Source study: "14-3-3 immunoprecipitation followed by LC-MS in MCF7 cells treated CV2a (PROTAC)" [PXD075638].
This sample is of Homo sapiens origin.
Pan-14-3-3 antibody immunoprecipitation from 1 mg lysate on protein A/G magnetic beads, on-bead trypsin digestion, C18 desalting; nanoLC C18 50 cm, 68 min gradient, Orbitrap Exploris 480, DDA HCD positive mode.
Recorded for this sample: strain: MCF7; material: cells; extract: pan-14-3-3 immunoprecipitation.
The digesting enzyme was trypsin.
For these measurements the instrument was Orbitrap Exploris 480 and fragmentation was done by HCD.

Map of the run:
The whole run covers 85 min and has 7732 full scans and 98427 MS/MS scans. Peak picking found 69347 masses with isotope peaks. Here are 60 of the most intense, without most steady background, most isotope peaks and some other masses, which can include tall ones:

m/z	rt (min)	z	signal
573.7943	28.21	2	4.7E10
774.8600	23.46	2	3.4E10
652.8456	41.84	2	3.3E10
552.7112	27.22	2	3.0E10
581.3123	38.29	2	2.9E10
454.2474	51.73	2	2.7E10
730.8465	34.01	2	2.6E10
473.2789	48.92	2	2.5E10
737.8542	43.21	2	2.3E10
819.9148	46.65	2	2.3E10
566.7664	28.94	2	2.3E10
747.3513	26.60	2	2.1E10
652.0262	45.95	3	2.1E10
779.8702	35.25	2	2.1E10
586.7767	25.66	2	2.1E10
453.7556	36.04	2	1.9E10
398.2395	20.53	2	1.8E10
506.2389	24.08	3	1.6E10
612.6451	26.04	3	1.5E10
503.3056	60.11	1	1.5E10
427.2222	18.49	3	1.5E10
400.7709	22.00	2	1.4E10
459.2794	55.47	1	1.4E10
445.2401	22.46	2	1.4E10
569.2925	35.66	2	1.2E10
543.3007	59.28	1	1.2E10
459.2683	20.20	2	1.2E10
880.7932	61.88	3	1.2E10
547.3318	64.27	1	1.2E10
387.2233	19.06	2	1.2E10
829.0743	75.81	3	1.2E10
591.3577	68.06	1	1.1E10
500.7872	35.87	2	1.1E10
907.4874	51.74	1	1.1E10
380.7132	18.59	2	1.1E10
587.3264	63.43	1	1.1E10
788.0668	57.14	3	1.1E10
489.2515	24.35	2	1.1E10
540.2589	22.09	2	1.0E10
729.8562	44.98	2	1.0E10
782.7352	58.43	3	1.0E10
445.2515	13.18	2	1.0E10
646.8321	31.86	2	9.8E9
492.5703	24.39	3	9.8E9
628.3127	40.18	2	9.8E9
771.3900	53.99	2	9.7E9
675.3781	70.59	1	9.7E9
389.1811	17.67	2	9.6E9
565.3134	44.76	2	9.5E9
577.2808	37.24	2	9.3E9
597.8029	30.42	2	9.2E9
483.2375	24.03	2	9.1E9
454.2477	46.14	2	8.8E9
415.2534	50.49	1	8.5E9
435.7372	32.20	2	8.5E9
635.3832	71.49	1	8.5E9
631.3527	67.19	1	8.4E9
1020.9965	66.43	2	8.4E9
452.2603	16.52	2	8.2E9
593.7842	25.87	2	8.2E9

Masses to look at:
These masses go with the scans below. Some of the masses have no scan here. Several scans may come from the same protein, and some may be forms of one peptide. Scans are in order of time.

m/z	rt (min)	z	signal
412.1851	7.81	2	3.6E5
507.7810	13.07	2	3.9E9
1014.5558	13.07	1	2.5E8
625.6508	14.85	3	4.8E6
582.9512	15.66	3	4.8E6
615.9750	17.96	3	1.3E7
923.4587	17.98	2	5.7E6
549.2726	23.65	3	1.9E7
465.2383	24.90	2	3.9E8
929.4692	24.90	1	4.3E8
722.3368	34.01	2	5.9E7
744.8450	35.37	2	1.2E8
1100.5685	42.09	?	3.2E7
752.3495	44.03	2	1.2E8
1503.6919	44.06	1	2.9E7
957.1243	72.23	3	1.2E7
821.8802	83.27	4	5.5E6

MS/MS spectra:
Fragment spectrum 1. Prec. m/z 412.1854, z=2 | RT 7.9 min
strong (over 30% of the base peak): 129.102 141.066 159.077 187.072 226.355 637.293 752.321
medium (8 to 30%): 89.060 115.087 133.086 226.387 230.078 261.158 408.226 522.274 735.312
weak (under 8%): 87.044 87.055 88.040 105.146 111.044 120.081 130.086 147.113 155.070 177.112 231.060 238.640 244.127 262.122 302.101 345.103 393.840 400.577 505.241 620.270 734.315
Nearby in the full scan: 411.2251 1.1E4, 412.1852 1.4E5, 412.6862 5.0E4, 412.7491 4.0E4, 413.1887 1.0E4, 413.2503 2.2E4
Ion assignments: 147.113 [y1]; 261.158 [y2]; 408.226 [y3]; 522.274 [y4]; 637.293 [y5]; 752.321 [y6]; 187.072 [b2]; 302.101 [b3]; 129.102 [y1-H2O]; 130.086 [y1-NH3]; 244.127 [y2-NH3]; 505.241 [y4-NH3]; 620.270 [y5-NH3]; 734.315 [y6-H2O]; 159.077 [a2]; 230.078 [int(N[+0.9840]N)]; 231.060 [int(DN[+0.9840])]; 262.122 [int(NF)]; 345.103 [int(DN[+0.9840]N)]; 87.055 [immonium N]; 88.040 [immonium D]; 120.081 [immonium F]
Putative peptide: ADN[+0.9840]NFNK
Certainty: 0.99

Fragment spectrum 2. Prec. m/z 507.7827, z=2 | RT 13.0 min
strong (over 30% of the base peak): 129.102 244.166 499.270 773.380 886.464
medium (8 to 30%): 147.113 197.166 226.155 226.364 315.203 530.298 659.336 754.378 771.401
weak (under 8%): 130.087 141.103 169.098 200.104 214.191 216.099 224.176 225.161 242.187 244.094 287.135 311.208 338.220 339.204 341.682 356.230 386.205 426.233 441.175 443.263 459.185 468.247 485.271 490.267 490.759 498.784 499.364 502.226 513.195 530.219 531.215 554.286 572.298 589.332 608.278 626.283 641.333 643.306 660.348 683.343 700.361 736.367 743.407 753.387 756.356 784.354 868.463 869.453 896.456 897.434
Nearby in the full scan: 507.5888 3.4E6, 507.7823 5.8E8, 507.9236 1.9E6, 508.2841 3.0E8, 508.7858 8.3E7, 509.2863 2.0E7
Ion assignments: 147.113 [y1]; 244.166 [y2]; 315.203 [y3]; 443.263 [y4]; 530.298 [y5]; 659.336 [y6]; 773.380 [y7]; 886.464 [y8]; 242.187 [b2]; 356.230 [b3]; 485.271 [b4]; 700.361 [b6]; 771.401 [b7]; 386.205 [b7(2+)]; 129.102 [y1-H2O]; 130.087 [y1-NH3]; 226.155 [y2-H2O]; 426.233 [y4-NH3]; 641.333 [y6-H2O]; 756.356 [y7-NH3]; 224.176 [b2-H2O]; 225.161 [b2-NH3]; 338.220 [b3-H2O]; 339.204 [b3-NH3]; 468.247 [b4-NH3]; 683.343 [b6-NH3]; 341.682 [b6-H2O(2+)]; 753.387 [b7-H2O]; 754.378 [b7-NH3]; 214.191 [a2]; 743.407 [a7]; 499.270 [parent-NH3(2+)]; 141.103 [int(AP-CO)]; 169.098 [int(AP)]; 200.104 [int(QA)]; 216.099 [int(SQ)]; 244.094 [int(NE)]; 287.135 [int(SQA)]; 459.185 [int(NESQ)]
Putative peptide: KLNESQAPK
Certainty: 0.99

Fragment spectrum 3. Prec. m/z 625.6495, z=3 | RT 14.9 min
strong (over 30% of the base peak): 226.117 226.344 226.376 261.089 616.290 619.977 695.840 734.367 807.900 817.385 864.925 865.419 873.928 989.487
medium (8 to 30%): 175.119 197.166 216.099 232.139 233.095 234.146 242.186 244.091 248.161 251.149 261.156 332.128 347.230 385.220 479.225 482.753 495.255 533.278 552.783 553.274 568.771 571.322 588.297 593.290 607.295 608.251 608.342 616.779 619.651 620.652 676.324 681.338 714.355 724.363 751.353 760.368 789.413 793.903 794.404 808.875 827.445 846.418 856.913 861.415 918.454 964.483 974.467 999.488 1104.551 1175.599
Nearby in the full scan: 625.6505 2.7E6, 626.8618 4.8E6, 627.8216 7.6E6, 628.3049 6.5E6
Relative to scan 2, this peptide measures about 860.38 Da heavier. The peaks in common include scan 2's b2. Shifted by that mass: scan 2's y2 to 1104.551 (y9 here), y3 to 1175.599 (y10 here).
Ion assignments: 261.156 [y2]; 1104.551 [y9]; 552.783 [y9(2+)]; 1175.599 [y10]; 588.297 [y10(2+)]; 695.840 [y12(2+)]; 760.368 [y13(2+)]; 817.385 [y14(2+)]; 873.928 [y15(2+)]; 242.186 [b2]; 734.367 [b13(2+)]; 807.900 [b14(2+)]; 864.925 [b15(2+)]; 989.487 [y8-H2O]; 751.353 [y13-H2O(2+)]; 808.875 [y14-NH3(2+)]; 865.419 [y15-NH3(2+)]; 619.651 [parent-H2O(3+)]; 619.977 [parent-NH3(3+)]; 216.099 [int(SQ)]
Putative peptide: KLNESQAPK[+57.0215]ADNNFNK
Certainty: 0.70

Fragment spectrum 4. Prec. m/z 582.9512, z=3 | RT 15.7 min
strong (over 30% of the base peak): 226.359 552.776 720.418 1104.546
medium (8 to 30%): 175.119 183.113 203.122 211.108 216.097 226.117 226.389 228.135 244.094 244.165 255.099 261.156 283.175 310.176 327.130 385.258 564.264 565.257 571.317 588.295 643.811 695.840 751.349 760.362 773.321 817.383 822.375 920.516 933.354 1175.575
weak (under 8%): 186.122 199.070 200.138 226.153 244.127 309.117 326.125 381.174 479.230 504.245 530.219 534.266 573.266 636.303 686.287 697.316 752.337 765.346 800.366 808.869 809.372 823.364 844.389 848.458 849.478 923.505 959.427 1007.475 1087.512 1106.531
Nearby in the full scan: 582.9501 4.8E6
Ion assignments: 261.156 [y2]; 822.375 [y7]; 504.245 [y8(2+)]; 1104.546 [y9]; 552.776 [y9(2+)]; 1175.575 [y10]; 588.295 [y10(2+)]; 695.840 [y12(2+)]; 760.362 [y13(2+)]; 817.383 [y14(2+)]; 228.135 [b2]; 244.127 [y2-NH3]; 1087.512 [y9-NH3]; 643.811 [y11-NH3(2+)]; 808.869 [y14-NH3(2+)]; 211.108 [b2-NH3]; 200.138 [a2]; 809.372 [y14-NH3(2+) 13C]
Putative peptide: LNESQAPK[+57.0215]ADNNFNK
Certainty: 0.90

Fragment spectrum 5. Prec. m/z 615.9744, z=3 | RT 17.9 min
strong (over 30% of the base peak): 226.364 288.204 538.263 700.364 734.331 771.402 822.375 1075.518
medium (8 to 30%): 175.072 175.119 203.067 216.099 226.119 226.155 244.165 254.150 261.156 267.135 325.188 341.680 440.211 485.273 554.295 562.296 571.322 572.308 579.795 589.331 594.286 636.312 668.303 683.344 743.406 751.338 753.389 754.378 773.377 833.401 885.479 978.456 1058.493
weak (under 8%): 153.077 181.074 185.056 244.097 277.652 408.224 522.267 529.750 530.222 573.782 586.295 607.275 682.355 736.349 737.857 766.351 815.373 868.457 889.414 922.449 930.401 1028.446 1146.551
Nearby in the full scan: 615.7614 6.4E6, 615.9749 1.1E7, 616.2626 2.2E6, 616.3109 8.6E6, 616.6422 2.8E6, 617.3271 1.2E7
Relative to scan 2, the neutral mass is about 831.35 Da heavier. The peaks in common include that scan's b4, b6 and b7. Moved by the same mass: that scan's y1 to 978.456 (y8 here), y2 to 1075.518 (y9 here), y3 to 1146.551 (y10 here).
Ion assignments: 261.156 [y2]; 408.224 [y3]; 522.267 [y4]; 636.312 [y5]; 751.338 [y6]; 822.375 [y7]; 978.456 [y8]; 1075.518 [y9]; 538.263 [y9(2+)]; 1146.551 [y10]; 573.782 [y10(2+)]; 485.273 [b4]; 572.308 [b5]; 700.364 [b6]; 771.402 [b7]; 868.457 [b8]; 1058.493 [y9-NH3]; 529.750 [y9-NH3(2+)]; 554.295 [b5-H2O]; 277.652 [b5-H2O(2+)]; 682.355 [b6-H2O]; 683.344 [b6-NH3]; 341.680 [b6-H2O(2+)]; 753.389 [b7-H2O]; 754.378 [b7-NH3]; 743.406 [a7]; 216.099 [int(SQ)]; 226.155 [int(PK[+27.9949]-CO)]; 254.150 [int(PK[+27.9949])]; 325.188 [int(APK[+27.9949])]; 440.211 [int(PK[+27.9949]AD)]; 668.303 [int(PK[+27.9949]ADNN)]
Putative peptide: KLNESQAPK[+27.9949]ADNNFNK
Certainty: 0.90

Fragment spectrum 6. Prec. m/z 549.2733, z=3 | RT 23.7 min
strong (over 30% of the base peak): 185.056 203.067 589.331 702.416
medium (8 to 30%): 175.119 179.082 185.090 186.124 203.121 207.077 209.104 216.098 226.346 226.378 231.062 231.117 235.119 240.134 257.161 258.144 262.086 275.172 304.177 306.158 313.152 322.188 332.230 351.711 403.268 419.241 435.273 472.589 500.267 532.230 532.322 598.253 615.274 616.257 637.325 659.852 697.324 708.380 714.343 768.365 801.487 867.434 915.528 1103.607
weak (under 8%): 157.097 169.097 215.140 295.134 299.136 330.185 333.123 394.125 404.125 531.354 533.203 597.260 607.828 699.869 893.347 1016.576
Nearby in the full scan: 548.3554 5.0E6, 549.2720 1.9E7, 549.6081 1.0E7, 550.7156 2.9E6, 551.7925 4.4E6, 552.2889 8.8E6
Ion assignments: 332.230 [y2]; 403.268 [y3]; 589.331 [y5]; 702.416 [y6]; 351.711 [y6(2+)]; 801.487 [y7]; 915.528 [y8]; 1016.576 [y9]; 1103.607 [y10]; 659.852 [y12(2+)]; 708.380 [y13(2+)]; 472.589 [y13(3+)]; 231.062 [b2]; 258.144 [y4-NH3(2+)]; 607.828 [y11-NH3(2+)]; 699.869 [y13-NH3(2+)]; 203.067 [a2]; 313.152 [int(PSQ)]; 615.274 [int(PSQSTN)]
Putative peptide: DDPSQSTNVLGEAK[+57.0215]K
Certainty: 0.65
Other possibilities: DDPSQSTNVLGEAKK[+57.0215] [0.10]
The peaks do not settle the modification site.

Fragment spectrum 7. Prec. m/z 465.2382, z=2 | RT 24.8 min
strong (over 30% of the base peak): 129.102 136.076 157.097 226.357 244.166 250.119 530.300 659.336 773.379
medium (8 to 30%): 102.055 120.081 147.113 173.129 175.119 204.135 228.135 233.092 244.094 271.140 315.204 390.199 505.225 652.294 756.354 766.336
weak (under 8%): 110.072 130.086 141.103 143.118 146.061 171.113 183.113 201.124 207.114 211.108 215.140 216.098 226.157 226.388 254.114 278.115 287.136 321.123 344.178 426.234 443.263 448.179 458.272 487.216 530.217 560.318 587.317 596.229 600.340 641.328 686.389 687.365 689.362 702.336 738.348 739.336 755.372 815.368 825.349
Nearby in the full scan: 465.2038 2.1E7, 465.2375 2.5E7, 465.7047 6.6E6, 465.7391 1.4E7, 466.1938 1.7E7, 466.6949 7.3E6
Compared with scan 2, the neutral mass is about 85.09 Da lighter. The peaks in common include that scan's y1, y2, y3, y4, y5, y6 and y7. Shifted by that mass: that scan's b2 to 157.097 (b1 here), b3 to 271.140 (b2 here).
Ion assignments: 147.113 [y1]; 244.166 [y2]; 315.204 [y3]; 443.263 [y4]; 530.300 [y5]; 659.336 [y6]; 773.379 [y7]; 157.097 [b1]; 271.140 [b2]; 487.216 [b4]; 130.086 [y1-NH3]; 226.157 [y2-H2O]; 426.234 [y4-NH3]; 641.328 [y6-H2O]; 755.372 [y7-H2O]; 756.354 [y7-NH3]; 254.114 [b2-NH3]; 766.336 [b7-NH3]; 129.102 [a1]; 216.098 [int(SQ)]; 244.094 [int(NE)]; 287.136 [int(SQA)]; 102.055 [immonium E]
Putative peptide: [+43.0058]-LNESQAPK
Certainty: 0.90

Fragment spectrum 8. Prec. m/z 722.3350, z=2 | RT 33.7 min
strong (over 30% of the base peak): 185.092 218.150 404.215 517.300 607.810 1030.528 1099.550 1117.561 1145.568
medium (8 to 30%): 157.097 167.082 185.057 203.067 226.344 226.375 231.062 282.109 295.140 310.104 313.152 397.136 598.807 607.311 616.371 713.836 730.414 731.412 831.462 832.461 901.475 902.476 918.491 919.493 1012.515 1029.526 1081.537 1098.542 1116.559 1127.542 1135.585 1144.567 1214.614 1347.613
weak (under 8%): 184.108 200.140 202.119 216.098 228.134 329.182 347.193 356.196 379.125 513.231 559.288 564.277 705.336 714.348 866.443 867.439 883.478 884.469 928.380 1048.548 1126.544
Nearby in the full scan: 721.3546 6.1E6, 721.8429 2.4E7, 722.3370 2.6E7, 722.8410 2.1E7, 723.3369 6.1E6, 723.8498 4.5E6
Ion assignments: 218.150 [y2]; 347.193 [y3]; 404.215 [y4]; 517.300 [y5]; 616.371 [y6]; 730.414 [y7]; 831.462 [y8]; 918.491 [y9]; 1029.526 [y10]; 1116.559 [y11]; 607.311 [y12(2+)]; 231.062 [b2]; 200.140 [y2-H2O]; 329.182 [y3-H2O]; 901.475 [y9-NH3]; 1098.542 [y11-H2O]; 310.104 [b3-H2O]; 397.136 [b4-H2O]; 203.067 [a2]
Putative peptide: DDPSQ[-17.0265]STNVLGEAK
Certainty: 0.75

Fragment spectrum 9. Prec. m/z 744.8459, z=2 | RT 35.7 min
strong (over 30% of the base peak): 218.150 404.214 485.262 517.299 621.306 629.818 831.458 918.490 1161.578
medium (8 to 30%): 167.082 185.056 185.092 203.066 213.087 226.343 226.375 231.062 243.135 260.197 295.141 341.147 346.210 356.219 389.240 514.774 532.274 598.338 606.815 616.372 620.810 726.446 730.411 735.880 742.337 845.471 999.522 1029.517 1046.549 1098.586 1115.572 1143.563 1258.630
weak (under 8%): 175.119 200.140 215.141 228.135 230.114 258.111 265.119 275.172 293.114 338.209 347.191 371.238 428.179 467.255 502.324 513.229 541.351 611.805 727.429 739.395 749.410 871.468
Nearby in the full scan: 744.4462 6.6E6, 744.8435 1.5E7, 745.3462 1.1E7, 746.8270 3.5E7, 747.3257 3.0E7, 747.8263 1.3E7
Ion assignments: 218.150 [y2]; 347.191 [y3]; 404.214 [y4]; 517.299 [y5]; 616.372 [y6]; 730.411 [y7]; 831.458 [y8]; 918.490 [y9]; 1046.549 [y10]; 1161.578 [y11]; 1258.630 [y12]; 629.818 [y12(2+)]; 231.062 [b2]; 200.140 [y2-H2O]; 1029.517 [y10-NH3]; 514.774 [y10-H2O(2+)]; 1143.563 [y11-H2O]; 620.810 [y12-H2O(2+)]; 621.306 [y12-NH3(2+)]; 203.066 [a2]; 185.092 [int(DP-CO)]; 213.087 [int(DP)]; 258.111 [int(GEA)]; 341.147 [int(PS[+27.9949]Q)]; 428.179 [int(PS[+27.9949]QS)]
Putative peptide: DDPS[+27.9949]QSTNVLGEAK
Certainty: 0.90

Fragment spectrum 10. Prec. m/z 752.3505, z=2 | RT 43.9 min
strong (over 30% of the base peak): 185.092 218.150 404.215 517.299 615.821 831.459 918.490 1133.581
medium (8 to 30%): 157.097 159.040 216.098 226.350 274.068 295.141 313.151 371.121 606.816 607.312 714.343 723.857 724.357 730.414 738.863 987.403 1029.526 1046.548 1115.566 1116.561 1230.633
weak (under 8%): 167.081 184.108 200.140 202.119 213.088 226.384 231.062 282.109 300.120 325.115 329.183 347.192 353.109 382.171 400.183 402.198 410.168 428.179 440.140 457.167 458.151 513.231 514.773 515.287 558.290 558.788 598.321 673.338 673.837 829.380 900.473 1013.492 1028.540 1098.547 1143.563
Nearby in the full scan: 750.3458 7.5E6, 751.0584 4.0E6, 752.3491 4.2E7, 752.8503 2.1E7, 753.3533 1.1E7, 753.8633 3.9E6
Relative to scan 9, this peptide measures about 15.01 Da heavier. Shared peaks include scan 9's y2, y3, y4, y5, y7, y8, y9 and y10.
Ion assignments: 218.150 [y2]; 347.192 [y3]; 404.215 [y4]; 517.299 [y5]; 730.414 [y7]; 831.459 [y8]; 918.490 [y9]; 1046.548 [y10]; 1133.581 [y11]; 1230.633 [y12]; 615.821 [y12(2+)]; 673.338 [y13(2+)]; 159.040 [b1]; 274.068 [b2]; 371.121 [b3]; 458.151 [b4]; 987.403 [b9]; 200.140 [y2-H2O]; 329.183 [y3-H2O]; 900.473 [y9-H2O]; 1028.540 [y10-H2O]; 1029.526 [y10-NH3]; 514.773 [y10-H2O(2+)]; 1115.566 [y11-H2O]; 1116.561 [y11-NH3]; 558.290 [y11-H2O(2+)]; 606.816 [y12-H2O(2+)]; 607.312 [y12-NH3(2+)]; 353.109 [b3-H2O]; 440.140 [b4-H2O]; 157.097 [int(PS-CO)]; 167.081 [int(PS-H2O)]; 185.092 [int(PS)]; 213.088 [int(DP)]; 216.098 [int(SQ)]; 282.109 [int(DPS-H2O)]; 295.141 [int(PSQ-H2O)]; 300.120 [int(DPS)]; 313.151 [int(PSQ)]; 400.183 [int(PSQS)]; 402.198 [int(STNV)]; 428.179 [int(DPSQ)]; 558.788 [y11-H2O(2+) 13C]; 673.837 [y13(2+) 13C]
Putative peptide: [+43.0058]-DDPSQSTNVLGEAK
Certainty: 0.90

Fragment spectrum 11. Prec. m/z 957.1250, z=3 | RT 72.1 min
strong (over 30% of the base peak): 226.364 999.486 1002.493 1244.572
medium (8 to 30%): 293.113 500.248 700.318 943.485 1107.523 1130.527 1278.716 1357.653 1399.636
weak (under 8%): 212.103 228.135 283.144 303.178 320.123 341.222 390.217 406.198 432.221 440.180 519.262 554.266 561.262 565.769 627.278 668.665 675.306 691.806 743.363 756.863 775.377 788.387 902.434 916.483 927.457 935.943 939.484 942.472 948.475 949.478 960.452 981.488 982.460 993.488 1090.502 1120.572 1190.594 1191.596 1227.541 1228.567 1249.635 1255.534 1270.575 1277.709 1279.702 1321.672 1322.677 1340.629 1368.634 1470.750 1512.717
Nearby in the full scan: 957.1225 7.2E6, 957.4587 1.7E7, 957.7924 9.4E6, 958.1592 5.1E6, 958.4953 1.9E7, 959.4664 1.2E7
Ion assignments: 303.178 [y2]; 432.221 [y3]; 561.262 [y4]; 675.306 [y5]; 788.387 [y6]; 902.434 [y7]; 999.486 [y8]; 500.248 [y8(2+)]; 1130.527 [y9]; 565.769 [y9(2+)]; 1244.572 [y10]; 1357.653 [y11]; 1470.750 [y12]; 390.217 [b3]; 519.262 [b4]; 775.377 [b6]; 960.452 [b8]; 1107.523 [b9]; 554.266 [b9(2+)]; 1270.575 [b10]; 1399.636 [b11]; 700.318 [b11(2+)]; 1512.717 [b12]; 756.863 [b12(2+)]; 935.943 [b15(2+)]; 981.488 [y8-H2O]; 982.460 [y8-NH3]; 1227.541 [y10-NH3]; 1340.629 [y11-NH3]; 1090.502 [b9-NH3]; 627.278 [b10-NH3(2+)]; 691.806 [b11-NH3(2+)]; 212.103 [int(PN)]; 228.135 [int(LN)]; 293.113 [int(YE)]; 341.222 [int(ILN)]; 406.198 [int(YEI)]; 440.180 [int(FYE)]
Putative peptide: FNKEQQNAFYEILNMPNLNEEQR
Certainty: 0.99

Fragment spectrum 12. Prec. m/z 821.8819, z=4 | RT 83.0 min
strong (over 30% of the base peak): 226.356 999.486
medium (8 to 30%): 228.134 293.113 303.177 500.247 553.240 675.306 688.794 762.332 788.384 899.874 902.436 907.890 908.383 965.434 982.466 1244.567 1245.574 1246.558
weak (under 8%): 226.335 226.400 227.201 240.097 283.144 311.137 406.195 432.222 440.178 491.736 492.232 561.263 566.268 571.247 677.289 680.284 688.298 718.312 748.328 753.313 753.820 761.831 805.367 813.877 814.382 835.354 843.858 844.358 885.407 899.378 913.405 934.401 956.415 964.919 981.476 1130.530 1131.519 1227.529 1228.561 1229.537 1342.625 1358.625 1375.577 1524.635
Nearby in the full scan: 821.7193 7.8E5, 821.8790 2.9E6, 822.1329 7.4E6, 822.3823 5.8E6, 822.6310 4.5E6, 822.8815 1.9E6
Ion assignments: 303.177 [y2]; 432.222 [y3]; 561.263 [y4]; 675.306 [y5]; 788.384 [y6]; 902.436 [y7]; 999.486 [y8]; 500.247 [y8(2+)]; 1130.530 [y9]; 1244.567 [y10]; 934.401 [b8]; 1375.577 [b12]; 688.298 [b12(2+)]; 761.831 [b13(2+)]; 907.890 [b15(2+)]; 885.407 [y7-NH3]; 981.476 [y8-H2O]; 982.466 [y8-NH3]; 491.736 [y8-NH3(2+)]; 1227.529 [y10-NH3]; 753.313 [b13-NH3(2+)]; 899.378 [b15-NH3(2+)]; 228.134 [int(LN)]; 283.144 [int(FY-CO)]; 293.113 [int(YE)]; 311.137 [int(FY)]; 406.195 [int(YEI)]; 688.794 [b12(2+) 13C]; 753.820 [b13-NH3(2+) 13C]; 1245.574 [y10 13C]
Putative peptide: ADNN[+0.9840]FNKEQQNAFYEILNMPNLNEEQR
Certainty: 0.30
Other possibilities: ADN[+0.9840]NFNKEQQNAFYEILNMPNLNEEQR [0.30]; ADNNFN[+0.9840]KEQQNAFYEILNMPNLNEEQR [0.25]; ADNNFNKEQQN[+0.9840]AFYEILNMPNLNEEQR [0.05]
The peaks do not settle the modification site.

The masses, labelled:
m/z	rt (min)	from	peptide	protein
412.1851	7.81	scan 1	ADN[+0.9840]NFNK	spa of Staphylococcus aureus, a contaminant
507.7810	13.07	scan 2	KLNESQAPK	spa of Staphylococcus aureus, a contaminant
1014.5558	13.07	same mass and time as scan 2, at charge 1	KLNESQAPK	spa of Staphylococcus aureus, a contaminant
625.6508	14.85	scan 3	KLNESQAPK[+57.0215]ADNNFNK (uncertain)	spa of Staphylococcus aureus, a contaminant, if the peptide is right
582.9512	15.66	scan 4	LNESQAPK[+57.0215]ADNNFNK	spa of Staphylococcus aureus, a contaminant
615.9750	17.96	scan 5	KLNESQAPK[+27.9949]ADNNFNK	spa of Staphylococcus aureus, a contaminant
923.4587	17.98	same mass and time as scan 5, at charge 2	KLNESQAPK[+27.9949]ADNNFNK	spa of Staphylococcus aureus, a contaminant
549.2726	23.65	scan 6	DDPSQSTNVLGEAK[+57.0215]K (uncertain)	spa of Staphylococcus aureus, a contaminant, if the peptide is right
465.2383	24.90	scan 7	[+43.0058]-LNESQAPK	spa of Staphylococcus aureus, a contaminant
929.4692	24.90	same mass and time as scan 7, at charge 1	[+43.0058]-LNESQAPK	spa of Staphylococcus aureus, a contaminant
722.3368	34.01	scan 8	DDPSQ[-17.0265]STNVLGEAK (uncertain)	spa of Staphylococcus aureus, a contaminant, if the peptide is right
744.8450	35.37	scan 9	DDPS[+27.9949]QSTNVLGEAK	spa of Staphylococcus aureus, a contaminant
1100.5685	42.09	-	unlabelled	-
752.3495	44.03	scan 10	[+43.0058]-DDPSQSTNVLGEAK	spa of Staphylococcus aureus, a contaminant
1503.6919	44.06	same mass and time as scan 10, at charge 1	[+43.0058]-DDPSQSTNVLGEAK	spa of Staphylococcus aureus, a contaminant
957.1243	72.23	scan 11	FNKEQQNAFYEILNMPNLNEEQR	spa of Staphylococcus aureus, a contaminant
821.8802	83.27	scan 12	ADNN[+0.9840]FNKEQQNAFYEILNMPNLNEEQR (site uncertain)	spa of Staphylococcus aureus, a contaminant

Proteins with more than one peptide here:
- Scans 1, 2, 4, 5, 7, 9, 10, 11 and 12: 8 peptides of Immunoglobulin G-binding protein A (spa, P38507, Staphylococcus aureus), a common contaminant. These scans cover residues 131-180 of its 508 residues. Scans 3, 6 and 8 may belong here too.